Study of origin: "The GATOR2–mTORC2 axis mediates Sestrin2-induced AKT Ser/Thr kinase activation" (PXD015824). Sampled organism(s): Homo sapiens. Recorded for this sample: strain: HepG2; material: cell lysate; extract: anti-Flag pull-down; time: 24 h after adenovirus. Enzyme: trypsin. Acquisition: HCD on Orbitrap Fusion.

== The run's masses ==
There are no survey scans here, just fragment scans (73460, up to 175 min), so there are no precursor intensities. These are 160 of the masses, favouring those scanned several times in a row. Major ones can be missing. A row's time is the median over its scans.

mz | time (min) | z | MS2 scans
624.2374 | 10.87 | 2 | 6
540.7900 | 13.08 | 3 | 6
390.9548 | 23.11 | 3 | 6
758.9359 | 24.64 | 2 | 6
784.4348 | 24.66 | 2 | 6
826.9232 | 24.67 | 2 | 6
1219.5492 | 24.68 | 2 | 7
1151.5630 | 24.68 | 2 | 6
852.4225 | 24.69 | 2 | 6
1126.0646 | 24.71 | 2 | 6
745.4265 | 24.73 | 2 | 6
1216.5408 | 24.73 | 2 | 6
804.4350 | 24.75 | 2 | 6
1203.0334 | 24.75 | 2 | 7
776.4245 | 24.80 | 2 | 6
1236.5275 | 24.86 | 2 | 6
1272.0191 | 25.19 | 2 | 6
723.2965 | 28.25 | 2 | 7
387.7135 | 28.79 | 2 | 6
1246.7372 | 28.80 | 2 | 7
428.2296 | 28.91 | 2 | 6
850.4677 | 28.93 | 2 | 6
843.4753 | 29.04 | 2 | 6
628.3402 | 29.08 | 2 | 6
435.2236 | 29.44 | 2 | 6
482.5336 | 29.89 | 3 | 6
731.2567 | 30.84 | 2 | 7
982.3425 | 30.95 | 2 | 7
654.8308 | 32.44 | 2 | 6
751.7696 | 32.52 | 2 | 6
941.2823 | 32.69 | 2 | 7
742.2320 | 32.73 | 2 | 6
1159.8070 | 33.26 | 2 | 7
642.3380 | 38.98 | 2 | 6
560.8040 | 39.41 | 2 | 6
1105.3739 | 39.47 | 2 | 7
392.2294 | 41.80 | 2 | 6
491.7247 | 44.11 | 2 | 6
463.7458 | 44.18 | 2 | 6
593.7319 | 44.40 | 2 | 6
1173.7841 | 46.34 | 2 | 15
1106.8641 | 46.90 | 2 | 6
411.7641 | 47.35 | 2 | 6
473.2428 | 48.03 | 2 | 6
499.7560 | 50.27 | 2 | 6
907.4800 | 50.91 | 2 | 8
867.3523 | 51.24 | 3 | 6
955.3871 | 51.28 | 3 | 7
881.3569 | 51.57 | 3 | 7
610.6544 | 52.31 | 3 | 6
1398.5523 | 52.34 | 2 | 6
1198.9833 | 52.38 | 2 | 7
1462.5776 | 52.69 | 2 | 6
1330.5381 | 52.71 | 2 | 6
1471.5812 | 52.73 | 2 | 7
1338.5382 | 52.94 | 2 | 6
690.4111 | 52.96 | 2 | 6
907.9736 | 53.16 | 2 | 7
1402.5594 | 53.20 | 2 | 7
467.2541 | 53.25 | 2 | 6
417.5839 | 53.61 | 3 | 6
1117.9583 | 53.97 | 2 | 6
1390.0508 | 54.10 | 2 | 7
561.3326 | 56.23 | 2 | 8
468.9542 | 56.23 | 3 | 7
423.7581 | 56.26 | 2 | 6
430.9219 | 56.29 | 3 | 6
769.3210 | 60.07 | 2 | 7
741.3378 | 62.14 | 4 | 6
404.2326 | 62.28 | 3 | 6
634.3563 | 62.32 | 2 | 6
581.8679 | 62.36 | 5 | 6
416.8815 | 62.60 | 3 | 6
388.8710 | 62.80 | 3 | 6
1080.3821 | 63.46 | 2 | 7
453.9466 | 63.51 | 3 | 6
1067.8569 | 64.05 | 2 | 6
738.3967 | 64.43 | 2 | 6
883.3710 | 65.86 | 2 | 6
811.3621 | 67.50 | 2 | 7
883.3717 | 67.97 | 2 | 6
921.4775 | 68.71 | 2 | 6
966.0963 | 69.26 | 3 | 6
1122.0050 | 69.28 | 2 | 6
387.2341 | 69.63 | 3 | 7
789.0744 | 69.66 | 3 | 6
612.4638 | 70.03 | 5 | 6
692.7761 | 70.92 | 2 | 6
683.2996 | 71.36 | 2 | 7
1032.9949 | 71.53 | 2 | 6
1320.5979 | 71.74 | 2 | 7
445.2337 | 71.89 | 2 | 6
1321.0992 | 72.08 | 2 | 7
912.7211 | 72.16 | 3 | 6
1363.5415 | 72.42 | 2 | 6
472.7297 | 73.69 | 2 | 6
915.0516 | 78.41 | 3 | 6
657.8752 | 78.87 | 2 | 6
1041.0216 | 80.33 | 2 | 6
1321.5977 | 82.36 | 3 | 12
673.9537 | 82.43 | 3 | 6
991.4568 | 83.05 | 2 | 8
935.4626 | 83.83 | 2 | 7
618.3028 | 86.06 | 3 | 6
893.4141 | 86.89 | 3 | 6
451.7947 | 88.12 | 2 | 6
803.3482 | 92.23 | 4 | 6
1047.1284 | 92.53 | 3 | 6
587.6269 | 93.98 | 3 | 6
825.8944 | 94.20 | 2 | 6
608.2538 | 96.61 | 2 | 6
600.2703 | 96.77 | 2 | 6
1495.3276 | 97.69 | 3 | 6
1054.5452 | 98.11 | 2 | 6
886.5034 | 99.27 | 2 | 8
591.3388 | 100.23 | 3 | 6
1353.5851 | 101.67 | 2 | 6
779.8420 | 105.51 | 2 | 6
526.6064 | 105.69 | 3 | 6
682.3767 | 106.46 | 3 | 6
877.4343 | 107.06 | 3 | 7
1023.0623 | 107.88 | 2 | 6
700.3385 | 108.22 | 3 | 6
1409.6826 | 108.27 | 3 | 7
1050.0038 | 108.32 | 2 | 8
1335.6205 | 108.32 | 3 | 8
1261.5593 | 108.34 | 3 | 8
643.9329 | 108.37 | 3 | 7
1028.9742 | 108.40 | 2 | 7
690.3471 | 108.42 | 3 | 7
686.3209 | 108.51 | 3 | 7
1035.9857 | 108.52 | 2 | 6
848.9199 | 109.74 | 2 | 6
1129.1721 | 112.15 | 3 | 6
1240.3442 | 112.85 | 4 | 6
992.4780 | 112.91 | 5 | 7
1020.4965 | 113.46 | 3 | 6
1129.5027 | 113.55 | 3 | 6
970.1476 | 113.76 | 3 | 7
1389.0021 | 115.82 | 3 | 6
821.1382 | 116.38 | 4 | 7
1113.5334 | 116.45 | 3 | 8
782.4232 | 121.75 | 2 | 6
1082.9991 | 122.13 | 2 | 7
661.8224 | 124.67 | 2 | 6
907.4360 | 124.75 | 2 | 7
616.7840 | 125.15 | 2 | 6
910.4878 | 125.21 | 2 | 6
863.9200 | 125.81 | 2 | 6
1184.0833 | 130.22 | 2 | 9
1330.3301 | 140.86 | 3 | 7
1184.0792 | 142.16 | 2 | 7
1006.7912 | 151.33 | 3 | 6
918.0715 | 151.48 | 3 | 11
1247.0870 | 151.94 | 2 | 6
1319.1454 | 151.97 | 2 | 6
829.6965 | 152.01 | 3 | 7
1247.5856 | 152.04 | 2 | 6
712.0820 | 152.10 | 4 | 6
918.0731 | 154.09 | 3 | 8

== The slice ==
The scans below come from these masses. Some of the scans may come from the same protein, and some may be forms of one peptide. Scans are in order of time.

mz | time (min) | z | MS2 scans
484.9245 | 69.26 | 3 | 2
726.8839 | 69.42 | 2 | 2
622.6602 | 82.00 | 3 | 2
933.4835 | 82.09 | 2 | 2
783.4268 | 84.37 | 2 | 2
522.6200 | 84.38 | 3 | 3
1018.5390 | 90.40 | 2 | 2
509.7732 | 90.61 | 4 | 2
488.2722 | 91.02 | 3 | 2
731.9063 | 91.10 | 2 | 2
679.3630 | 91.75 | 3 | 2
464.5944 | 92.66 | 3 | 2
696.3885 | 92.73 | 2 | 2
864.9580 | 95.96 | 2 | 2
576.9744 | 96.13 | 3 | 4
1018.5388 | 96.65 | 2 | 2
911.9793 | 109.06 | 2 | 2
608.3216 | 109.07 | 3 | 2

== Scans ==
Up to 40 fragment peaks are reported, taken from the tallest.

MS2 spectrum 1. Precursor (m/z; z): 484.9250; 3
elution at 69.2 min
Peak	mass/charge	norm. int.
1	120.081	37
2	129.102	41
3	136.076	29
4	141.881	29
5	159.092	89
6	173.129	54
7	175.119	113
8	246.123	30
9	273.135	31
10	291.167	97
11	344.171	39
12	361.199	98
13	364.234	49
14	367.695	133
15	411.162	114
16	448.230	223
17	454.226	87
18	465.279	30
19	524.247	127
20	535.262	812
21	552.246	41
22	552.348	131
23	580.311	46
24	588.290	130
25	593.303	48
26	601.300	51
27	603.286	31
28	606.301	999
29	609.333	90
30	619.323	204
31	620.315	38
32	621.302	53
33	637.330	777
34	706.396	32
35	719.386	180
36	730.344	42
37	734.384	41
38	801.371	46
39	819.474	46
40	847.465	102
Call: LLHTDGPLASSWR
Match confidence: near certain
Alternatives: none
Labelled peaks: {"imm W": 159.092, "y(1)": 175.119, "y(2)-NH3": 344.171, "y(2)": 361.199, "b(3)": 364.234, "b(7) 2+": 367.695, "internal HTDG": 411.162, "y(3)": 448.230, "b(4)": 465.279, "y(4)": 535.262, "b(5)": 580.311, "y(5)-H2O": 588.290, "y(5)": 606.301, "a(6)": 609.333, "b(6)-H2O": 619.323, "b(6)": 637.330, "y(6)": 719.386, "b(7)": 734.384, "a(8)": 819.474, "b(8)": 847.465}

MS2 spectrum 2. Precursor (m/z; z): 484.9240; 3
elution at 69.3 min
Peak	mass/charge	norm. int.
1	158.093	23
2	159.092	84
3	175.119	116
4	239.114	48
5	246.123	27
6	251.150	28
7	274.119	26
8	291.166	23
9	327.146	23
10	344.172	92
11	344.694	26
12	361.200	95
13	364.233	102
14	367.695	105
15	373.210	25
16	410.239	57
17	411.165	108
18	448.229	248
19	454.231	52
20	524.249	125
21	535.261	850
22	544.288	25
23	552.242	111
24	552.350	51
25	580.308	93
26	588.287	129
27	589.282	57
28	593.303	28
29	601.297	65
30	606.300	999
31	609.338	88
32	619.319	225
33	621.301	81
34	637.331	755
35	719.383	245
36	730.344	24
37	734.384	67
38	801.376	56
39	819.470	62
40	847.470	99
Same precursor as scan 1 and at about the same time. Shared peaks include that scan's b(7) 2+, b(8), y(1), y(2), y(3), y(4), y(5) and y(6).
Call: LLHTDGPLASSWR
Match confidence: near certain
Alternatives: none
Labelled peaks: {"y(1)-NH3": 158.093, "imm W": 159.092, "y(1)": 175.119, "internal HT": 239.114, "internal SW-CO": 246.123, "internal LH": 251.150, "internal SW": 274.119, "y(2)-NH3": 344.172, "y(2)": 361.200, "b(3)": 364.233, "b(7) 2+": 367.695, "internal HTDG": 411.165, "y(3)": 448.229, "y(4)": 535.261, "b(5)": 580.308, "y(5)-H2O": 588.287, "y(5)": 606.300, "a(6)": 609.338, "b(6)-H2O": 619.319, "b(6)": 637.331, "y(6)": 719.383, "b(7)": 734.384, "a(8)": 819.470, "b(8)": 847.470}

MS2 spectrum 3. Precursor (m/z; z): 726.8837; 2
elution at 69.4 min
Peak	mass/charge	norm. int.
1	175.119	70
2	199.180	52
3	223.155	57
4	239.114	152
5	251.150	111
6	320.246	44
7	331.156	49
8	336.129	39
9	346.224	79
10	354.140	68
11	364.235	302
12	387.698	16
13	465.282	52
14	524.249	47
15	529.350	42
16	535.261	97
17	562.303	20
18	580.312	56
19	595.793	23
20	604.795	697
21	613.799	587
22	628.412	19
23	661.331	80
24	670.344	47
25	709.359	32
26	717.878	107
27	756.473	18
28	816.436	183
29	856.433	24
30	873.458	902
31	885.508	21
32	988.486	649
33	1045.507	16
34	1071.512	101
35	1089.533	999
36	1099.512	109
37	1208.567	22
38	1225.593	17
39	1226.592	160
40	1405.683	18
Same neutral mass as scan 1, in a different charge state and at about the same time. Recurring here: that scan's b(3), b(4), b(5), y(1) and y(4).
Call: LLHTDGPLASSWR
Match confidence: near certain
Alternatives: none
Labelled peaks: {"y(1)": 175.119, "a(2)": 199.180, "internal LH-CO": 223.155, "internal HT": 239.114, "internal LH": 251.150, "internal HTD-H2O": 336.129, "b(3)-H2O": 346.224, "internal HTD": 354.140, "b(3)": 364.235, "b(4)": 465.282, "y(4)": 535.261, "b(5)-H2O": 562.303, "b(5)": 580.312, "y(11)-H2O 2+": 604.795, "y(11) 2+": 613.799, "y(12)-H2O 2+": 661.331, "y(12) 2+": 670.344, "p-H2O 2+": 717.878, "y(7)": 816.436, "y(8)-NH3": 856.433, "y(8)": 873.458, "y(9)": 988.486, "y(10)-H2O": 1071.512, "y(10)": 1089.533, "y(11)": 1226.592}

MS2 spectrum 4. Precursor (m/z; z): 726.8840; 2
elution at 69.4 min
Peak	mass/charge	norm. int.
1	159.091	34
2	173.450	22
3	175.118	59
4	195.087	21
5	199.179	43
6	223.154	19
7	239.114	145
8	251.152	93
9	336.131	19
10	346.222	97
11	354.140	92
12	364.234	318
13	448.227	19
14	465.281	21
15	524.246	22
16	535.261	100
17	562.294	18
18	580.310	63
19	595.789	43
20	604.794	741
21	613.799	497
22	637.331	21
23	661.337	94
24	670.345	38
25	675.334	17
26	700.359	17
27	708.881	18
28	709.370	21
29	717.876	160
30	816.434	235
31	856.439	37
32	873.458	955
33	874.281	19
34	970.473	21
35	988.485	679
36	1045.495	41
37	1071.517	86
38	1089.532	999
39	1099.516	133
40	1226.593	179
Same neutral mass as scan 1, in a different charge state and at about the same time. The peaks in common include that scan's b(3), b(4), b(5), b(6), y(1), y(3) and y(4).
Call: LLHTDGPLASSWR
Match confidence: near certain
Alternatives: none
Labelled peaks: {"imm W": 159.091, "y(1)": 175.118, "a(2)": 199.179, "internal LH-CO": 223.154, "internal HT": 239.114, "internal LH": 251.152, "internal HTD-H2O": 336.131, "b(3)-H2O": 346.222, "internal HTD": 354.140, "b(3)": 364.234, "y(3)": 448.227, "b(4)": 465.281, "y(4)": 535.261, "b(5)-H2O": 562.294, "b(5)": 580.310, "y(11)-H2O 2+": 604.794, "y(11) 2+": 613.799, "b(6)": 637.331, "y(12)-H2O 2+": 661.337, "y(12) 2+": 670.345, "p-H2O 2+": 717.876, "y(7)": 816.434, "y(8)-NH3": 856.439, "y(8)": 873.458, "y(9)-H2O": 970.473, "y(9)": 988.485, "y(10)-H2O": 1071.517, "y(10)": 1089.532, "y(11)": 1226.593}

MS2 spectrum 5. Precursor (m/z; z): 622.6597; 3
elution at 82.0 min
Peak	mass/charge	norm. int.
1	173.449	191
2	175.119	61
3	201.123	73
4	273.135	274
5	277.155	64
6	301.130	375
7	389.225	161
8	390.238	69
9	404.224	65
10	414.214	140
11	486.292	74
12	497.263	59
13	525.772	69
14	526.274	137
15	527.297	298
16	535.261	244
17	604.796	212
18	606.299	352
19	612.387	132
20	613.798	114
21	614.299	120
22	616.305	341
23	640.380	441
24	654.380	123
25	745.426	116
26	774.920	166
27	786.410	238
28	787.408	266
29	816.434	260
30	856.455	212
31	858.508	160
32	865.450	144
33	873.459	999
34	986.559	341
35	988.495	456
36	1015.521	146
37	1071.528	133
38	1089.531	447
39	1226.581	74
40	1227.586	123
Relative to scan 4, the neutral mass is about 413.20 Da heavier. Shared peaks include scan 4's y(1), y(4), y(7), y(8), y(9), y(10), y(11) and y(11) 2+.
Call: HYLLLHTDGPLASSWR
Match confidence: near certain
Alternatives: none
Labelled peaks: {"y(1)": 175.119, "a(2)": 273.135, "internal YL": 277.155, "b(2)": 301.130, "b(6) 2+": 389.225, "internal YLL": 390.238, "b(3)": 414.214, "b(8) 2+": 497.263, "b(9) 2+": 525.772, "b(4)": 527.297, "y(4)": 535.261, "y(11)-H2O 2+": 604.796, "y(5)": 606.299, "a(5)": 612.387, "y(11) 2+": 613.798, "y(11) 2+ iso1": 614.299, "b(5)": 640.380, "y(14)-NH3 2+": 774.920, "y(7)": 816.434, "y(15)-NH3 2+": 856.455, "y(8)": 873.459, "y(9)": 988.495, "y(10)-H2O": 1071.528, "y(10)": 1089.531, "y(11)": 1226.581}

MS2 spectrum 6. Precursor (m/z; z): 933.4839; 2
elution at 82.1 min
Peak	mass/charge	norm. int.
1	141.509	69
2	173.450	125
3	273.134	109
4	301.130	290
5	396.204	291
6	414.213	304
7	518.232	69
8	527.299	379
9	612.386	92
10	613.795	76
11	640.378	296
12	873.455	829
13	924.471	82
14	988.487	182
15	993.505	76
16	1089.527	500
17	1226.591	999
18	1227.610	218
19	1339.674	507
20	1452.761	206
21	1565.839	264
Same neutral mass as scan 5, at another charge and at about the same time. Shared peaks include scan 5's b(3), b(4), b(5), y(8), y(9), y(10), y(11) and y(11) 2+.
Call: HYLLLHTDGPLASSWR
Match confidence: very likely
Alternatives: none
Labelled peaks: {"a(2)": 273.134, "b(2)": 301.130, "b(3)-H2O": 396.204, "b(3)": 414.213, "y(4)-NH3": 518.232, "b(4)": 527.299, "a(5)": 612.386, "y(11) 2+": 613.795, "b(5)": 640.378, "y(8)": 873.455, "p-H2O 2+": 924.471, "y(9)": 988.487, "b(8)": 993.505, "y(10)": 1089.527, "y(11)": 1226.591, "y(12)": 1339.674, "y(13)": 1452.761, "y(14)": 1565.839}

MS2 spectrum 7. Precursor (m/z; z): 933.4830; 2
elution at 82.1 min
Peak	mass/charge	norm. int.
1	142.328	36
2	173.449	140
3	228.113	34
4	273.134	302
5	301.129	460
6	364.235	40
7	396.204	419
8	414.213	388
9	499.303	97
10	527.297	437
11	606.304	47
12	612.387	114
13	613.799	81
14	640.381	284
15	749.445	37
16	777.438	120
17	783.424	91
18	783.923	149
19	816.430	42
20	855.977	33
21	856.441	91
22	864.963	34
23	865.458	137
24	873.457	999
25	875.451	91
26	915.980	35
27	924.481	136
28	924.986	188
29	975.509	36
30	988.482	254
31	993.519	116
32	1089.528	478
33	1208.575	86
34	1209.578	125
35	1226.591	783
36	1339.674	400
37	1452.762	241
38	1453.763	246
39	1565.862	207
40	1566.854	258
The same precursor as scan 6 and at about the same time. Shared peaks include that scan's b(8), y(8), y(9), y(10), y(11), y(11) 2+, y(12) and y(13).
Call: HYLLLHTDGPLASSWR
Match confidence: near certain
Alternatives: none
Labelled peaks: {"a(2)": 273.134, "b(2)": 301.129, "internal LLH": 364.235, "b(3)-H2O": 396.204, "b(3)": 414.213, "a(4)": 499.303, "b(4)": 527.297, "y(5)": 606.304, "a(5)": 612.387, "y(11) 2+": 613.799, "b(5)": 640.381, "a(6)": 749.445, "b(6)": 777.438, "y(14) 2+": 783.424, "y(14) 2+ iso1": 783.923, "y(7)": 816.430, "y(15) 2+": 864.963, "y(8)": 873.457, "p-H2O 2+": 924.481, "p-H2O 2+ iso1": 924.986, "b(8)-H2O": 975.509, "y(9)": 988.482, "b(8)": 993.519, "y(10)": 1089.528, "y(11)-H2O": 1208.575, "y(11)-H2O iso1": 1209.578, "y(11)": 1226.591, "y(12)": 1339.674, "y(13)": 1452.762, "y(13) iso1": 1453.763}

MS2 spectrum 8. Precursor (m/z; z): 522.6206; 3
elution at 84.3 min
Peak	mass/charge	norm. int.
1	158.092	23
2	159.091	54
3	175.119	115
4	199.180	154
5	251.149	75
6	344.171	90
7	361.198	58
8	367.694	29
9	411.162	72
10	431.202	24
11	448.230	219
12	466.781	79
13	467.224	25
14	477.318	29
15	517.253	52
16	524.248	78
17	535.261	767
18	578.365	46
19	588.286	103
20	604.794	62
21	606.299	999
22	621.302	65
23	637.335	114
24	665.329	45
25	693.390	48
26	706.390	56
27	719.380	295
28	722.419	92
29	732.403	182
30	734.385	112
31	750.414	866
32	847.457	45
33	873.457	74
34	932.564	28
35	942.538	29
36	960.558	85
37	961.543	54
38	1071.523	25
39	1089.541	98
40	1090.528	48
Compared with scan 4, this peptide measures about 113.09 Da heavier. The peaks in common include scan 4's y(1), y(3), y(4), y(8) and y(10). Shifted by that mass: that scan's b(3) to 477.318 (b(4) here), b(4) to 578.365 (b(5) here), b(5) to 693.390 (b(6) here), b(6) to 750.414 (b(7) here).
Call: LLLHTDGPLASSWR
Match confidence: near certain
Alternatives: none
Labelled peaks: {"y(1)-NH3": 158.092, "imm W": 159.091, "y(1)": 175.119, "a(2)": 199.180, "internal LH": 251.149, "y(2)-NH3": 344.171, "y(2)": 361.198, "internal HTDG": 411.162, "y(3)-NH3": 431.202, "y(3)": 448.230, "internal LHTD": 467.224, "b(4)": 477.318, "y(4)-H2O": 517.253, "y(4)": 535.261, "b(5)": 578.365, "y(5)-H2O": 588.286, "y(11)-H2O 2+": 604.794, "y(5)": 606.299, "b(6)": 693.390, "y(6)": 719.380, "a(7)": 722.419, "b(7)-H2O": 732.403, "b(7)": 750.414, "y(8)": 873.457, "b(9)-H2O": 942.538, "b(9)": 960.558, "y(10)-H2O": 1071.523, "y(10)": 1089.541}

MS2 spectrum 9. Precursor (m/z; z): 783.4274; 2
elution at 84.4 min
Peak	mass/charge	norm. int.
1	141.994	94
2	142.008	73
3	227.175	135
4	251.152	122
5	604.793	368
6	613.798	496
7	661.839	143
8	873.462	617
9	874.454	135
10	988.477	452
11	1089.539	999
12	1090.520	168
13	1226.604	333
Compared with scan 4, the neutral mass is about 113.09 Da heavier. Shared peaks include scan 4's y(8), y(9), y(10), y(11) and y(11) 2+.
Call: LLLHTDGPLASSWR
Match confidence: very likely
Alternatives: none
Labelled peaks: {"b(2)": 227.175, "internal LH": 251.152, "y(11)-H2O 2+": 604.793, "y(11) 2+": 613.798, "y(12)-NH3 2+": 661.839, "y(8)": 873.462, "y(9)": 988.477, "y(10)": 1089.539, "y(11)": 1226.604}

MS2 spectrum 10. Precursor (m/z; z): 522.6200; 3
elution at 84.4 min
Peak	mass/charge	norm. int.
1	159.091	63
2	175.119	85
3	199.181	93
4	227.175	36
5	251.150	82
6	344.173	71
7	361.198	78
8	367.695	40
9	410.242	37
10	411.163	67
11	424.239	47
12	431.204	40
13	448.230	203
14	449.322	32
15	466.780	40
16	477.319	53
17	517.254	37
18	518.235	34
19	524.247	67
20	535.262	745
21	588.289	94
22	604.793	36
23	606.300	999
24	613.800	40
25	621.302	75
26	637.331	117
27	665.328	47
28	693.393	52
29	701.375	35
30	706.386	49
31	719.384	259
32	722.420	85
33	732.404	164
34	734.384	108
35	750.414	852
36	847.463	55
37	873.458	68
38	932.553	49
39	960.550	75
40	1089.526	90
The same precursor as scan 8 and at about the same time. Shared peaks include that scan's y(1), y(2), y(3), y(4), y(5), y(6), y(8) and y(10).
Call: LLLHTDGPLASSWR
Match confidence: near certain
Alternatives: none
Labelled peaks: {"imm W": 159.091, "y(1)": 175.119, "a(2)": 199.181, "b(2)": 227.175, "internal LH": 251.150, "y(2)-NH3": 344.173, "y(2)": 361.198, "internal HTDG": 411.163, "b(8) 2+": 424.239, "y(3)-NH3": 431.204, "y(3)": 448.230, "a(4)": 449.322, "b(4)": 477.319, "y(4)-H2O": 517.254, "y(4)-NH3": 518.235, "y(4)": 535.262, "y(5)-H2O": 588.289, "y(11)-H2O 2+": 604.793, "y(5)": 606.300, "y(11) 2+": 613.800, "b(6)": 693.393, "y(6)-H2O": 701.375, "y(6)": 719.384, "a(7)": 722.420, "b(7)-H2O": 732.404, "b(7)": 750.414, "b(8)": 847.463, "y(8)": 873.458, "a(9)": 932.553, "b(9)": 960.550, "y(10)": 1089.526}

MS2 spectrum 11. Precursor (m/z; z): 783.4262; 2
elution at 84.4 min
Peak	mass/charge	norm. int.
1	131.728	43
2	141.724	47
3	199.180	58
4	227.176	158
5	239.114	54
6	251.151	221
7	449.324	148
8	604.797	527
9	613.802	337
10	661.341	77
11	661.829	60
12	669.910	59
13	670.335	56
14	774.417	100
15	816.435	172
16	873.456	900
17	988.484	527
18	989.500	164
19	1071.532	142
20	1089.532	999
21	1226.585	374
Same neutral mass as scan 10, in a different charge state and at about the same time. Shared peaks include that scan's b(2), y(8), y(10) and y(11) 2+.
Call: LLLHTDGPLASSWR
Match confidence: very likely
Alternatives: none
Labelled peaks: {"a(2)": 199.180, "b(2)": 227.176, "internal HT": 239.114, "internal LH": 251.151, "y(11)-H2O 2+": 604.797, "y(11) 2+": 613.802, "y(12)-H2O 2+": 661.341, "y(12)-NH3 2+": 661.829, "y(12) 2+": 670.335, "p-H2O 2+": 774.417, "y(7)": 816.435, "y(8)": 873.456, "y(9)": 988.484, "y(10)-H2O": 1071.532, "y(10)": 1089.532, "y(11)": 1226.585}

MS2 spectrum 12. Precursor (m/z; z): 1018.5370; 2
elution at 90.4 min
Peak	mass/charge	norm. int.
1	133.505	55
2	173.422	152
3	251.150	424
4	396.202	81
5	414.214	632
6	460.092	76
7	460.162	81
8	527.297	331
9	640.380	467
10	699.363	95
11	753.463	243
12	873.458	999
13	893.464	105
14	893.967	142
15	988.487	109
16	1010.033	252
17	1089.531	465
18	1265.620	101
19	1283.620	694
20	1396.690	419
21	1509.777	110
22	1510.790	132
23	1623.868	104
Relative to scan 5, the neutral mass is about 170.10 Da heavier. The peaks in common include that scan's y(8), y(9) and y(10). Moved by the same mass: scan 5's y(11) to 1396.690 (y(12) here).
Call: LHYLLLH(+57.02)TDGPLASSWR
Match confidence: very likely
Alternatives: none
Labelled peaks: {"b(2)": 251.150, "b(3)-H2O": 396.202, "b(3)": 414.214, "b(4)": 527.297, "b(5)": 640.380, "b(6)": 753.463, "y(8)": 873.458, "y(15) 2+": 893.464, "y(15) 2+ iso1": 893.967, "y(9)": 988.487, "p-NH3 2+": 1010.033, "y(10)": 1089.531, "y(11)": 1283.620, "y(12)": 1396.690, "y(13)": 1509.777, "y(13) iso1": 1510.790}

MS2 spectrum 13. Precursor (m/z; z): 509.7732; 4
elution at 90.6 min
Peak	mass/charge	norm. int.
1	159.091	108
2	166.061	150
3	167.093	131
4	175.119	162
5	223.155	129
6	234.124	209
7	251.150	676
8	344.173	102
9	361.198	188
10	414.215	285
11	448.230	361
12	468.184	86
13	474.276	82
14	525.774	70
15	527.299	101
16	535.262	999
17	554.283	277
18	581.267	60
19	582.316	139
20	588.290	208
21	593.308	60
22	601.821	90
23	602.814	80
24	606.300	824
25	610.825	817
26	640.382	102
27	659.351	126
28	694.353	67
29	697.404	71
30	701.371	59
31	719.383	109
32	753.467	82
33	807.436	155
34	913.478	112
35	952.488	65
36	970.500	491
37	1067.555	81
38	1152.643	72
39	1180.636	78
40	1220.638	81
Same neutral mass as scan 12, in a different charge state and at about the same time. Recurring here: that scan's b(2), b(3), b(4), b(5) and b(6).
Call: LHYLLLH(+57.02)TDGPLASSWR
Match confidence: very likely
Alternatives: none
Labelled peaks: {"imm W": 159.091, "y(1)": 175.119, "a(2)": 223.155, "b(2)": 251.150, "y(2)-NH3": 344.173, "y(2)": 361.198, "b(3)": 414.215, "y(3)": 448.230, "internal H(+57.02)TDG": 468.184, "b(7) 2+": 474.276, "b(4)": 527.299, "y(4)": 535.262, "b(9) 2+": 582.316, "y(5)-H2O": 588.290, "b(10)-H2O 2+": 601.821, "y(5)": 606.300, "b(10) 2+": 610.825, "b(5)": 640.382, "b(11) 2+": 659.351, "y(6)-H2O": 701.371, "y(6)": 719.383, "b(6)": 753.467, "b(10)": 1220.638}

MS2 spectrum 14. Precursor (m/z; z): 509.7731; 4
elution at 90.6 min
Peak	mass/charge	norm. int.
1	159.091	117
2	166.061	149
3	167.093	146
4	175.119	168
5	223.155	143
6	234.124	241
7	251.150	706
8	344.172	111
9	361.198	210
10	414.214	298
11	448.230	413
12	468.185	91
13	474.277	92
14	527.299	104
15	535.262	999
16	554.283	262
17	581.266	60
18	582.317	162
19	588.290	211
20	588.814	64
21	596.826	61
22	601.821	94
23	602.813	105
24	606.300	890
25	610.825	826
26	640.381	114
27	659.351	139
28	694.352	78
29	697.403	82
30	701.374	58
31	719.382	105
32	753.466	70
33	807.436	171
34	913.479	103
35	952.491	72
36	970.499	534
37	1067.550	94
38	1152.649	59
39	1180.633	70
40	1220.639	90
Same precursor as scan 13 and at about the same time. Shared peaks include scan 13's b(10) 2+, b(11) 2+, y(1), y(2), y(3), y(4), y(5) and y(6).
Call: LHYLLLH(+57.02)TDGPLASSWR
Match confidence: very likely
Alternatives: none
Labelled peaks: {"imm W": 159.091, "y(1)": 175.119, "a(2)": 223.155, "b(2)": 251.150, "y(2)-NH3": 344.172, "y(2)": 361.198, "b(3)": 414.214, "y(3)": 448.230, "internal H(+57.02)TDG": 468.185, "b(7) 2+": 474.277, "b(4)": 527.299, "y(4)": 535.262, "b(9) 2+": 582.317, "y(5)-H2O": 588.290, "b(10)-H2O 2+": 601.821, "y(5)": 606.300, "b(10) 2+": 610.825, "b(5)": 640.381, "b(11) 2+": 659.351, "y(6)-H2O": 701.374, "y(6)": 719.382, "b(6)": 753.466, "b(10)": 1220.639}

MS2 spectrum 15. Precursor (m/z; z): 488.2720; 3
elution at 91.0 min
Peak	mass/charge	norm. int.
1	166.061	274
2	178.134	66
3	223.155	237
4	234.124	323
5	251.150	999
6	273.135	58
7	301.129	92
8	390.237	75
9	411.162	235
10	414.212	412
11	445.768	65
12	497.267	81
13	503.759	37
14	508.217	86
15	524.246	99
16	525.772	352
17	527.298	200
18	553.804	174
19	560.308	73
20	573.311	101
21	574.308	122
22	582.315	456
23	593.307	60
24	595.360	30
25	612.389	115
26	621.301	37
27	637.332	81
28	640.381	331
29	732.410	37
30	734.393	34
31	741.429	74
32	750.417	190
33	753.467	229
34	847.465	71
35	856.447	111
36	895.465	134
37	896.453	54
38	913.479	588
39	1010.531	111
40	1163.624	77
Compared with scan 12, the neutral mass is about 573.27 Da lighter. The peaks in common include scan 12's b(2), b(3), b(4), b(5) and b(6).
Call: LHYLLLHTDGPLA
Match confidence: near certain
Alternatives: none
Labelled peaks: {"a(2)": 223.155, "b(2)": 251.150, "internal HY-CO": 273.135, "internal HY": 301.129, "internal YLL": 390.237, "internal HTDG": 411.162, "b(3)": 414.212, "b(7) 2+": 445.768, "b(4)": 527.298, "b(9) 2+": 553.804, "b(10)-H2O 2+": 573.311, "b(10) 2+": 582.315, "a(5)": 612.389, "b(5)": 640.381, "b(6)": 753.467, "b(10)": 1163.624}

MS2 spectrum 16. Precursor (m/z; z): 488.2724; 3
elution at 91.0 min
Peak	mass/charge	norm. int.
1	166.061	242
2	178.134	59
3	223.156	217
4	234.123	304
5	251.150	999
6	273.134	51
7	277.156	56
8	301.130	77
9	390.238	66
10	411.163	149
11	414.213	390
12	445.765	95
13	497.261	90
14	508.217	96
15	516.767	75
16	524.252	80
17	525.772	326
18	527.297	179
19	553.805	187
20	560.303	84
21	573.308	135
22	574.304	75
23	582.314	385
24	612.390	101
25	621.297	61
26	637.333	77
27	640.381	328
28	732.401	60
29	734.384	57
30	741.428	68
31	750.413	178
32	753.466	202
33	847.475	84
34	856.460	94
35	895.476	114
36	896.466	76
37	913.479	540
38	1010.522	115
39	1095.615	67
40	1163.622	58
Same precursor as scan 15 and at about the same time. Shared peaks include that scan's b(3), b(4), b(5), b(6), b(7) 2+, b(9) 2+, b(10) and b(10) 2+.
Call: LHYLLLHTDGPLA
Match confidence: near certain
Alternatives: none
Labelled peaks: {"a(2)": 223.156, "b(2)": 251.150, "internal HY-CO": 273.134, "internal YL": 277.156, "internal HY": 301.130, "internal YLL": 390.238, "internal HTDG": 411.163, "b(3)": 414.213, "b(7) 2+": 445.765, "b(4)": 527.297, "b(9) 2+": 553.805, "b(10)-H2O 2+": 573.308, "b(10) 2+": 582.314, "a(5)": 612.390, "b(5)": 640.381, "b(6)": 753.466, "b(10)": 1163.622}

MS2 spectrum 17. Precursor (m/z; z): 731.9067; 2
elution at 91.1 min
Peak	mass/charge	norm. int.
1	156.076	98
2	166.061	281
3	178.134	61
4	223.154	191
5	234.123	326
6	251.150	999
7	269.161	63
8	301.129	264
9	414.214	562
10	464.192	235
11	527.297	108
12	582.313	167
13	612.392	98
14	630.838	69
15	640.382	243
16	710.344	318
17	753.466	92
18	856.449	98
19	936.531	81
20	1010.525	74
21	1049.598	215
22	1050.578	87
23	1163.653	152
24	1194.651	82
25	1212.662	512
Same neutral mass as scan 16, at another charge and at about the same time. Recurring here: that scan's b(2), b(3), b(4), b(5), b(6) and b(10) 2+.
Call: LHYLLLHTDGPLA
Match confidence: near certain
Alternatives: none
Labelled peaks: {"a(2)": 223.154, "b(2)": 251.150, "internal HY": 301.129, "b(3)": 414.214, "b(4)": 527.297, "b(10) 2+": 582.313, "b(11) 2+": 630.838, "b(5)": 640.382, "y(7)": 710.344, "b(6)": 753.466, "y(10)": 1049.598, "y(11)-H2O": 1194.651, "y(11)": 1212.662}

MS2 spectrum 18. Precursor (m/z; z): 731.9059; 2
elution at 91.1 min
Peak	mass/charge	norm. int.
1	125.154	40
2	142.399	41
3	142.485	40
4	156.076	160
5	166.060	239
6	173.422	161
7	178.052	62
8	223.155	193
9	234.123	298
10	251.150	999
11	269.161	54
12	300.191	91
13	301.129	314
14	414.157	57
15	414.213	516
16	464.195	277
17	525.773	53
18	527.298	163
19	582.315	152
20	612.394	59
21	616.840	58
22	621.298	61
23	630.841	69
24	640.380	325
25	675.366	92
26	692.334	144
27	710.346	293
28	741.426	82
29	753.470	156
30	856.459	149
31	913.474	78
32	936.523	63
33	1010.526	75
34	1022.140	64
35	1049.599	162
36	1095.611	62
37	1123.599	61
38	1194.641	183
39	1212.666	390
Same precursor as scan 17 and at about the same time. The peaks in common include scan 17's b(4), b(5), b(6), b(10) 2+, b(11) 2+, y(7), y(10) and y(11).
Call: LHYLLLHTDGPLA
Match confidence: near certain
Alternatives: none
Labelled peaks: {"a(2)": 223.155, "b(2)": 251.150, "y(3)": 300.191, "internal HY": 301.129, "b(3)": 414.213, "b(4)": 527.298, "b(10) 2+": 582.315, "b(11) 2+": 630.841, "b(5)": 640.380, "y(12) 2+": 675.366, "y(7)-H2O": 692.334, "y(7)": 710.346, "b(6)": 753.470, "y(9)": 936.523, "y(10)": 1049.599, "y(11)-H2O": 1194.641, "y(11)": 1212.666}

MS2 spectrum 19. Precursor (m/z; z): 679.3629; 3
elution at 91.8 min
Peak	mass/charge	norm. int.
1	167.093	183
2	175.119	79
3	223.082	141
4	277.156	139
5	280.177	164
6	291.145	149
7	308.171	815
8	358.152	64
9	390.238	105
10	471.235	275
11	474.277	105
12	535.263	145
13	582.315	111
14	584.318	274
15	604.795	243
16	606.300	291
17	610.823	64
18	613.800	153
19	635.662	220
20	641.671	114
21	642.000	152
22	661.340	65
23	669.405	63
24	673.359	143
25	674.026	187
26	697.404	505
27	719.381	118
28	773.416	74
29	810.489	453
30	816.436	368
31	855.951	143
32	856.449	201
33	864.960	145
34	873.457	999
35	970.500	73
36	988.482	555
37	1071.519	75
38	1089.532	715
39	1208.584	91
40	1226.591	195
Call: LH(+57.02)YLLLHTDGPLASSWR
Match confidence: toss-up
Alternatives: (+57.02)-LHYLLLHTDGPLASSWR, long shot
The peaks do not settle the modification site.
Labelled peaks (first sequence): {"y(1)": 175.119, "internal YL": 277.156, "a(2)": 280.177, "b(2)": 308.171, "internal H(+57.02)Y": 358.152, "internal YLL": 390.238, "b(3)": 471.235, "b(7) 2+": 474.277, "y(4)": 535.263, "b(9) 2+": 582.315, "b(4)": 584.318, "y(11)-H2O 2+": 604.795, "y(5)": 606.300, "b(10) 2+": 610.823, "y(11) 2+": 613.800, "y(16) 3+": 641.671, "y(16) 3+ iso1": 642.000, "y(12)-H2O 2+": 661.340, "a(5)": 669.405, "p-H2O 3+": 673.359, "b(5)": 697.404, "y(6)": 719.381, "b(6)": 810.489, "y(7)": 816.436, "y(15)-H2O 2+": 855.951, "y(15)-NH3 2+": 856.449, "y(15) 2+": 864.960, "y(8)": 873.457, "y(9)": 988.482, "y(10)-H2O": 1071.519, "y(10)": 1089.532, "y(11)-H2O": 1208.584, "y(11)": 1226.591}

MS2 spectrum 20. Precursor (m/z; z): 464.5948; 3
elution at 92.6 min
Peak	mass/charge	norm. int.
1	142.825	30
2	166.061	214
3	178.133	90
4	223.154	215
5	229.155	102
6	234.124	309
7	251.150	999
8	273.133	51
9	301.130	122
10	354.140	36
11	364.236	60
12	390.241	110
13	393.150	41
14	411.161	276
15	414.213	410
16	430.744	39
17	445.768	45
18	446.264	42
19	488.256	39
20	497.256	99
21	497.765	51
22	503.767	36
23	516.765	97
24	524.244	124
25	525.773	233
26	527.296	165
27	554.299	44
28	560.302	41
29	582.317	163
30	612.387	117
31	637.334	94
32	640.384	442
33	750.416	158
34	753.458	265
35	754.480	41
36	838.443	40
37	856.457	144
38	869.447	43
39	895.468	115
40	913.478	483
Compared with scan 15, the neutral mass is about 71.03 Da lighter. Shared peaks include that scan's b(2), b(3), b(4), b(5), b(6), b(7) 2+ and b(10) 2+.
Call: LHYLLLHTDGPL
Match confidence: near certain
Alternatives: none
Labelled peaks: {"a(2)": 223.154, "y(2)": 229.155, "b(2)": 251.150, "internal HY-CO": 273.133, "internal HY": 301.130, "internal HTD": 354.140, "internal LLH": 364.236, "internal YLL": 390.241, "internal HTDG": 411.161, "b(3)": 414.213, "b(7) 2+": 445.768, "b(4)": 527.296, "b(10) 2+": 582.317, "a(5)": 612.387, "b(5)": 640.384, "b(6)": 753.458}

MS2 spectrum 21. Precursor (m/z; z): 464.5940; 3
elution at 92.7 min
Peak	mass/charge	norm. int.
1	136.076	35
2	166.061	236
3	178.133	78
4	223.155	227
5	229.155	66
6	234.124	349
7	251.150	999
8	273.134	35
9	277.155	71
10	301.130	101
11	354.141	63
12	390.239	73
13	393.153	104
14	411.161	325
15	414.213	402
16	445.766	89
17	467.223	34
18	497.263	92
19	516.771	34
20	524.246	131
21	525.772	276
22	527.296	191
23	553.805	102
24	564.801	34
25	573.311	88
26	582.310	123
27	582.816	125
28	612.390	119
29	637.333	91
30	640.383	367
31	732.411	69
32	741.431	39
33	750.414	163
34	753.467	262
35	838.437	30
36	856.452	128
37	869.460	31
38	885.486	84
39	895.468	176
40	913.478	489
Same precursor as scan 20 and at about the same time. The peaks in common include that scan's b(2), b(3), b(4), b(5), b(6), b(7) 2+, b(10) 2+ and y(2).
Call: LHYLLLHTDGPL
Match confidence: near certain
Alternatives: none
Labelled peaks: {"imm Y": 136.076, "a(2)": 223.155, "y(2)": 229.155, "b(2)": 251.150, "internal HY-CO": 273.134, "internal YL": 277.155, "internal HY": 301.130, "internal HTD": 354.141, "internal YLL": 390.239, "internal HTDG": 411.161, "b(3)": 414.213, "b(7) 2+": 445.766, "internal LHTD": 467.223, "b(4)": 527.296, "b(9) 2+": 553.805, "b(10)-H2O 2+": 573.311, "b(10) 2+": 582.310, "b(10) 2+ iso1": 582.816, "a(5)": 612.390, "b(5)": 640.383, "b(6)": 753.467}

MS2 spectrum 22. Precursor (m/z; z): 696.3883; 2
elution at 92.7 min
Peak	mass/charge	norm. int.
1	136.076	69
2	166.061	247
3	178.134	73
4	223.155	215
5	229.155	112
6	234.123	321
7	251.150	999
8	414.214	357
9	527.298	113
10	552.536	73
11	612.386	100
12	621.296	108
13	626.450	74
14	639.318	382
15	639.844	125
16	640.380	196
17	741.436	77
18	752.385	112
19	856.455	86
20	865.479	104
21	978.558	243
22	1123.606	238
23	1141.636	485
The same neutral mass as scan 20, at another charge and at about the same time. The peaks in common include that scan's b(2), b(3), b(4), b(5) and y(2).
Call: LHYLLLHTDGPL
Match confidence: near certain
Alternatives: none
Labelled peaks: {"imm Y": 136.076, "a(2)": 223.155, "y(2)": 229.155, "b(2)": 251.150, "b(3)": 414.214, "b(4)": 527.298, "a(5)": 612.386, "y(6)-H2O": 621.296, "y(6)": 639.318, "y(11) 2+": 639.844, "b(5)": 640.380, "y(7)": 752.385, "y(8)": 865.479, "y(9)": 978.558, "y(10)-H2O": 1123.606, "y(10)": 1141.636}

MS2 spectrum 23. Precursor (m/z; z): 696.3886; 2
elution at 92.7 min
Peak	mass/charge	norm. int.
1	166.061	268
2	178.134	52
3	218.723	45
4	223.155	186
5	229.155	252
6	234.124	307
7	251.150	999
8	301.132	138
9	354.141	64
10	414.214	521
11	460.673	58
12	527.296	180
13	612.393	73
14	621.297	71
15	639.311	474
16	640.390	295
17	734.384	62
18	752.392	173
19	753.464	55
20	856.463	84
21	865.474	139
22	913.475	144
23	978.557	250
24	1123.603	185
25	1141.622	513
Same neutral mass as scan 20, at another charge and at about the same time. Shared peaks include scan 20's b(2), b(3), b(4), b(5), b(6) and y(2).
Call: LHYLLLHTDGPL
Match confidence: near certain
Alternatives: none
Labelled peaks: {"a(2)": 223.155, "y(2)": 229.155, "b(2)": 251.150, "internal HY": 301.132, "internal HTD": 354.141, "b(3)": 414.214, "b(4)": 527.296, "y(6)-H2O": 621.297, "y(6)": 639.311, "b(5)": 640.390, "y(7)-H2O": 734.384, "y(7)": 752.392, "b(6)": 753.464, "y(8)": 865.474, "y(9)": 978.557, "y(10)-H2O": 1123.603, "y(10)": 1141.622}

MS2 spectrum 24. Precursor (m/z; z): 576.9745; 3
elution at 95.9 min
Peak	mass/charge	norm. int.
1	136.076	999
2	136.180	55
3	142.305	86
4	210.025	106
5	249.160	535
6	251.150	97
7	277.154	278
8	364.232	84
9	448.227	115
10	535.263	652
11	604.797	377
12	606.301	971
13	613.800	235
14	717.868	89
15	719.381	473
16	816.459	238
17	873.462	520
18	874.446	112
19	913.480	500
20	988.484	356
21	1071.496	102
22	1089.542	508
Relative to scan 7, the neutral mass is about 137.05 Da lighter. Shared peaks include scan 7's y(5), y(8), y(9), y(10) and y(11) 2+.
Call: YLLLHTDGPLASSWR
Match confidence: near certain
Alternatives: none
Labelled peaks: {"imm Y": 136.076, "a(2)": 249.160, "internal LH": 251.150, "b(2)": 277.154, "internal LLH": 364.232, "y(3)": 448.227, "y(4)": 535.263, "y(11)-H2O 2+": 604.797, "y(5)": 606.301, "y(11) 2+": 613.800, "y(13)-H2O 2+": 717.868, "y(6)": 719.381, "y(8)": 873.462, "b(8)": 913.480, "y(9)": 988.484, "y(10)": 1089.542}

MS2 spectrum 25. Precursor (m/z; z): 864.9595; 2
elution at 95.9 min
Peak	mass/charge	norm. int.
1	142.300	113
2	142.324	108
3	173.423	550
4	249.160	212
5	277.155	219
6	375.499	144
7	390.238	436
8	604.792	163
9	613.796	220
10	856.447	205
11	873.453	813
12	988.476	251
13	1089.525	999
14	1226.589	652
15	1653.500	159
The same neutral mass as scan 24, in a different charge state and at about the same time. Recurring here: scan 24's b(2), y(8), y(9), y(10) and y(11) 2+.
Call: YLLLHTDGPLASSWR
Match confidence: very likely
Alternatives: none
Labelled peaks: {"a(2)": 249.160, "b(2)": 277.155, "b(3)": 390.238, "y(11)-H2O 2+": 604.792, "y(11) 2+": 613.796, "b(7)": 856.447, "y(8)": 873.453, "y(9)": 988.476, "y(10)": 1089.525, "y(11)": 1226.589}

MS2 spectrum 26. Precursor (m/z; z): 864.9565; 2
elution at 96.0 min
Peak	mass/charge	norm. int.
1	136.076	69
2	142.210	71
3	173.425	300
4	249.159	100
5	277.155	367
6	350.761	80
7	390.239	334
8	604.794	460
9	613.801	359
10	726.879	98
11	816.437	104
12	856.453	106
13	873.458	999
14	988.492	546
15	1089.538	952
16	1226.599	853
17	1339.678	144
The same neutral mass as scan 24, at another charge and at about the same time. The peaks in common include that scan's b(2), y(8), y(9), y(10) and y(11) 2+.
Call: YLLLHTDGPLASSWR
Match confidence: near certain
Alternatives: none
Labelled peaks: {"imm Y": 136.076, "a(2)": 249.159, "b(2)": 277.155, "b(3)": 390.239, "y(11)-H2O 2+": 604.794, "y(11) 2+": 613.801, "y(13) 2+": 726.879, "y(7)": 816.437, "b(7)": 856.453, "y(8)": 873.458, "y(9)": 988.492, "y(10)": 1089.538, "y(11)": 1226.599, "y(12)": 1339.678}

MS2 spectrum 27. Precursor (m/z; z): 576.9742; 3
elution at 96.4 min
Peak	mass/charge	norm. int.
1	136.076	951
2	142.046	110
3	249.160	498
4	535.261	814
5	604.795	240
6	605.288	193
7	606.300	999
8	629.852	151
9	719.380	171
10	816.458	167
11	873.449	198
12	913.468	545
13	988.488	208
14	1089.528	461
The same precursor as scan 24. The peaks in common include that scan's b(8), y(4), y(5), y(6), y(8), y(9) and y(10).
Call: YLLLHTDGPLASSWR
Match confidence: near certain
Alternatives: none
Labelled peaks: {"imm Y": 136.076, "a(2)": 249.160, "y(4)": 535.261, "y(11)-H2O 2+": 604.795, "y(11)-NH3 2+": 605.288, "y(5)": 606.300, "y(6)": 719.380, "y(8)": 873.449, "b(8)": 913.468, "y(9)": 988.488, "y(10)": 1089.528}

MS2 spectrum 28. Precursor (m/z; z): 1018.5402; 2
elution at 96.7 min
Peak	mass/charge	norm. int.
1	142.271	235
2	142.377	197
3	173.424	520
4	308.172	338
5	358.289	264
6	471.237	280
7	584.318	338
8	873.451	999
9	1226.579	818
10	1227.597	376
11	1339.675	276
Call: LH(+57.02)YLLLHTDGPLASSWR
Match confidence: long shot
Alternatives: (+57.02)-LHYLLLHTDGPLASSWR, long shot
The peaks do not settle the modification site.
Labelled peaks (first sequence): {"b(2)": 308.172, "b(3)": 471.237, "b(4)": 584.318, "y(8)": 873.451, "y(11)": 1226.579, "y(12)": 1339.675}

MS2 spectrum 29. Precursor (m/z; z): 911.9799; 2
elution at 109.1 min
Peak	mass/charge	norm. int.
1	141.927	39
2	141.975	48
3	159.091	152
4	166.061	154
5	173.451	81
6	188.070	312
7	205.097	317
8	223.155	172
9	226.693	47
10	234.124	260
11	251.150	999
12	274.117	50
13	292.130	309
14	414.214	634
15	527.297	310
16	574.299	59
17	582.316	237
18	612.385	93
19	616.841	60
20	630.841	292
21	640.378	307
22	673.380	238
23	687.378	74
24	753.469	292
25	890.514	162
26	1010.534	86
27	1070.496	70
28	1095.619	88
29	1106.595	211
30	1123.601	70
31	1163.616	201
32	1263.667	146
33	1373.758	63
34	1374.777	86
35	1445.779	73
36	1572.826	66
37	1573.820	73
Compared with scan 12, the neutral mass is about 213.11 Da lighter. The peaks in common include that scan's b(2), b(3), b(4), b(5) and b(6). Moved by the same mass: that scan's y(11) to 1070.496 (y(10) here).
Call: LHYLLLHTDGPLASSW
Match confidence: near certain
Alternatives: none
Labelled peaks: {"imm W": 159.091, "y(1)": 205.097, "a(2)": 223.155, "b(2)": 251.150, "y(2)-H2O": 274.117, "y(2)": 292.130, "b(3)": 414.214, "b(4)": 527.297, "b(10) 2+": 582.316, "a(5)": 612.385, "b(11) 2+": 630.841, "b(5)": 640.378, "b(12) 2+": 687.378, "b(6)": 753.469, "b(7)": 890.514, "y(10)": 1070.496, "b(9)": 1106.595, "b(10)": 1163.616, "b(12)": 1373.758, "y(14)": 1572.826, "y(14) iso1": 1573.820}

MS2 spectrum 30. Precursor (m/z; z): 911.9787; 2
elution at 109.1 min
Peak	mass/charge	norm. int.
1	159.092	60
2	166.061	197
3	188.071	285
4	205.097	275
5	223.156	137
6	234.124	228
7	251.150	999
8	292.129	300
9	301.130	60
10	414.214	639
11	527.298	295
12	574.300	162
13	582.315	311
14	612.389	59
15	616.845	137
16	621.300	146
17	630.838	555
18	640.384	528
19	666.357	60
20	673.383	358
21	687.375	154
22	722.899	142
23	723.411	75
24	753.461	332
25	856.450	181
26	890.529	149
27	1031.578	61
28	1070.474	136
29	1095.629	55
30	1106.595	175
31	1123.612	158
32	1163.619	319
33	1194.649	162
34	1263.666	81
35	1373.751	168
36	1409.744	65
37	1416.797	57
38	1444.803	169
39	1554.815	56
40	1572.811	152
The same precursor as scan 29 and at about the same time. Shared peaks include scan 29's b(10) 2+, b(11) 2+, b(12), b(12) 2+, y(1), y(2), y(10) and y(14).
Call: LHYLLLHTDGPLASSW
Match confidence: near certain
Alternatives: none
Labelled peaks: {"imm W": 159.092, "y(1)": 205.097, "a(2)": 223.156, "b(2)": 251.150, "y(2)": 292.129, "internal HY": 301.130, "b(3)": 414.214, "b(4)": 527.298, "b(10) 2+": 582.315, "a(5)": 612.389, "b(11) 2+": 630.838, "b(5)": 640.384, "b(12) 2+": 687.375, "b(13) 2+": 722.899, "b(6)": 753.461, "b(7)": 890.529, "y(10)": 1070.474, "b(9)": 1106.595, "b(10)": 1163.619, "b(12)": 1373.751, "y(13)": 1409.744, "a(13)": 1416.797, "b(13)": 1444.803, "y(14)-H2O": 1554.815, "y(14)": 1572.811}

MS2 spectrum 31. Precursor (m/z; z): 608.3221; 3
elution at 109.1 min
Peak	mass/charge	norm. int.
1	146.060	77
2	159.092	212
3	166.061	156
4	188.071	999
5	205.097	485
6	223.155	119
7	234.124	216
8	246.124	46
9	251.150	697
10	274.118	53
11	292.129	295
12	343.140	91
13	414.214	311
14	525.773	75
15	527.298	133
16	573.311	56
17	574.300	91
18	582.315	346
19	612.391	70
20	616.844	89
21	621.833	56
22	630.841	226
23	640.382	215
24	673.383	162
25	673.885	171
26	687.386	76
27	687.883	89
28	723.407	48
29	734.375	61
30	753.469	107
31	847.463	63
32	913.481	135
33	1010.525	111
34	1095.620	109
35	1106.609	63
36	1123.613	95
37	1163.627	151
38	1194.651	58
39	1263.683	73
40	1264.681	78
Same neutral mass as scan 29, at another charge and at about the same time. Recurring here: scan 29's b(6), b(9), b(10), b(10) 2+, b(11) 2+, b(12) 2+, y(1) and y(2).
Call: LHYLLLHTDGPLASSW
Match confidence: near certain
Alternatives: none
Labelled peaks: {"imm W": 159.092, "y(1)": 205.097, "a(2)": 223.155, "b(2)": 251.150, "y(2)-H2O": 274.118, "y(2)": 292.129, "b(3)": 414.214, "b(4)": 527.298, "b(10)-H2O 2+": 573.311, "b(10) 2+": 582.315, "a(5)": 612.391, "b(11)-H2O 2+": 621.833, "b(11) 2+": 630.841, "b(5)": 640.382, "b(12) 2+": 687.386, "b(12) 2+ iso1": 687.883, "b(6)": 753.469, "b(9)": 1106.609, "b(10)": 1163.627}

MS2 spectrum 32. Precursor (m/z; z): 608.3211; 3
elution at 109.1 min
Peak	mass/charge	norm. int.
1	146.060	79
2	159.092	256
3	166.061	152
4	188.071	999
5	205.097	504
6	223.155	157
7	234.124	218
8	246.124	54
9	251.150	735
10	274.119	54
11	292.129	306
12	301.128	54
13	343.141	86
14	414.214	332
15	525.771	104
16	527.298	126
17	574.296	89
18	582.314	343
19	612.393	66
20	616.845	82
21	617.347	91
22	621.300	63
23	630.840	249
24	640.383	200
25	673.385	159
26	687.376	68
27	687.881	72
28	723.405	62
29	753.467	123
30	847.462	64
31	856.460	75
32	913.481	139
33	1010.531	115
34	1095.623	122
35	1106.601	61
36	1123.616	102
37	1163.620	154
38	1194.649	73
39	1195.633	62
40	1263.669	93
The same neutral mass as scan 30, in a different charge state and at about the same time. Recurring here: scan 30's b(6), b(9), b(10), b(10) 2+, b(11) 2+, b(12) 2+, y(1) and y(2).
Call: LHYLLLHTDGPLASSW
Match confidence: near certain
Alternatives: none
Labelled peaks: {"imm W": 159.092, "y(1)": 205.097, "a(2)": 223.155, "b(2)": 251.150, "y(2)-H2O": 274.119, "y(2)": 292.129, "internal HY": 301.128, "b(3)": 414.214, "b(4)": 527.298, "b(10) 2+": 582.314, "b(11) 2+": 630.840, "b(5)": 640.383, "b(12) 2+": 687.376, "b(12) 2+ iso1": 687.881, "b(6)": 753.467, "b(9)": 1106.601, "b(10)": 1163.620}

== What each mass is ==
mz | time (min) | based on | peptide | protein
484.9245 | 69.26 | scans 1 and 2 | LLHTDGPLASSWR | SESN2
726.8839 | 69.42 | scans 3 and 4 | LLHTDGPLASSWR | SESN2
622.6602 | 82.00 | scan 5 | HYLLLHTDGPLASSWR | SESN2
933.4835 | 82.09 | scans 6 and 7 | HYLLLHTDGPLASSWR | SESN2
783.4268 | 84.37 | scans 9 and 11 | LLLHTDGPLASSWR | SESN2
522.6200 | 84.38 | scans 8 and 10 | LLLHTDGPLASSWR | SESN2
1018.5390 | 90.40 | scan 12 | LHYLLLH(+57.02)TDGPLASSWR | SESN2
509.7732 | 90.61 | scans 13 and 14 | LHYLLLH(+57.02)TDGPLASSWR | SESN2
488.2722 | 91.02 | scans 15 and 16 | LHYLLLHTDGPLA | SESN2
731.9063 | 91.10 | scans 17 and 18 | LHYLLLHTDGPLA | SESN2
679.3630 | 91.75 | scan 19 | LH(+57.02)YLLLHTDGPLASSWR (only a guess) | SESN2, if the peptide is right
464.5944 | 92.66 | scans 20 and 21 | LHYLLLHTDGPL | SESN2
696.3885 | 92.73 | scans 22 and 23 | LHYLLLHTDGPL | SESN2
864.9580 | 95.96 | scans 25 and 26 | YLLLHTDGPLASSWR | SESN2
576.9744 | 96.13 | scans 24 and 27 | YLLLHTDGPLASSWR | SESN2
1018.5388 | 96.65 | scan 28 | LH(+57.02)YLLLHTDGPLASSWR (only a guess) | SESN2, if the peptide is right
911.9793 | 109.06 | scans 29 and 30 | LHYLLLHTDGPLASSW | SESN2
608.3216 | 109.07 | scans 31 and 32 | LHYLLLHTDGPLASSW | SESN2

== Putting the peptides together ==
- Scans 1, 2, 3, 4, 5, 6, 7, 8, 9, 10, 11, 12, 13, 14, 15, 16, 17, 18, 20, 21, 22, 23, 24, 25, 26, 27, 29, 30, 31 and 32: 8 peptides of Sestrin-2 (SESN2, P58004). These scans cover residues 96-112 of its 480 residues. Scans 19 and 28 may belong here too.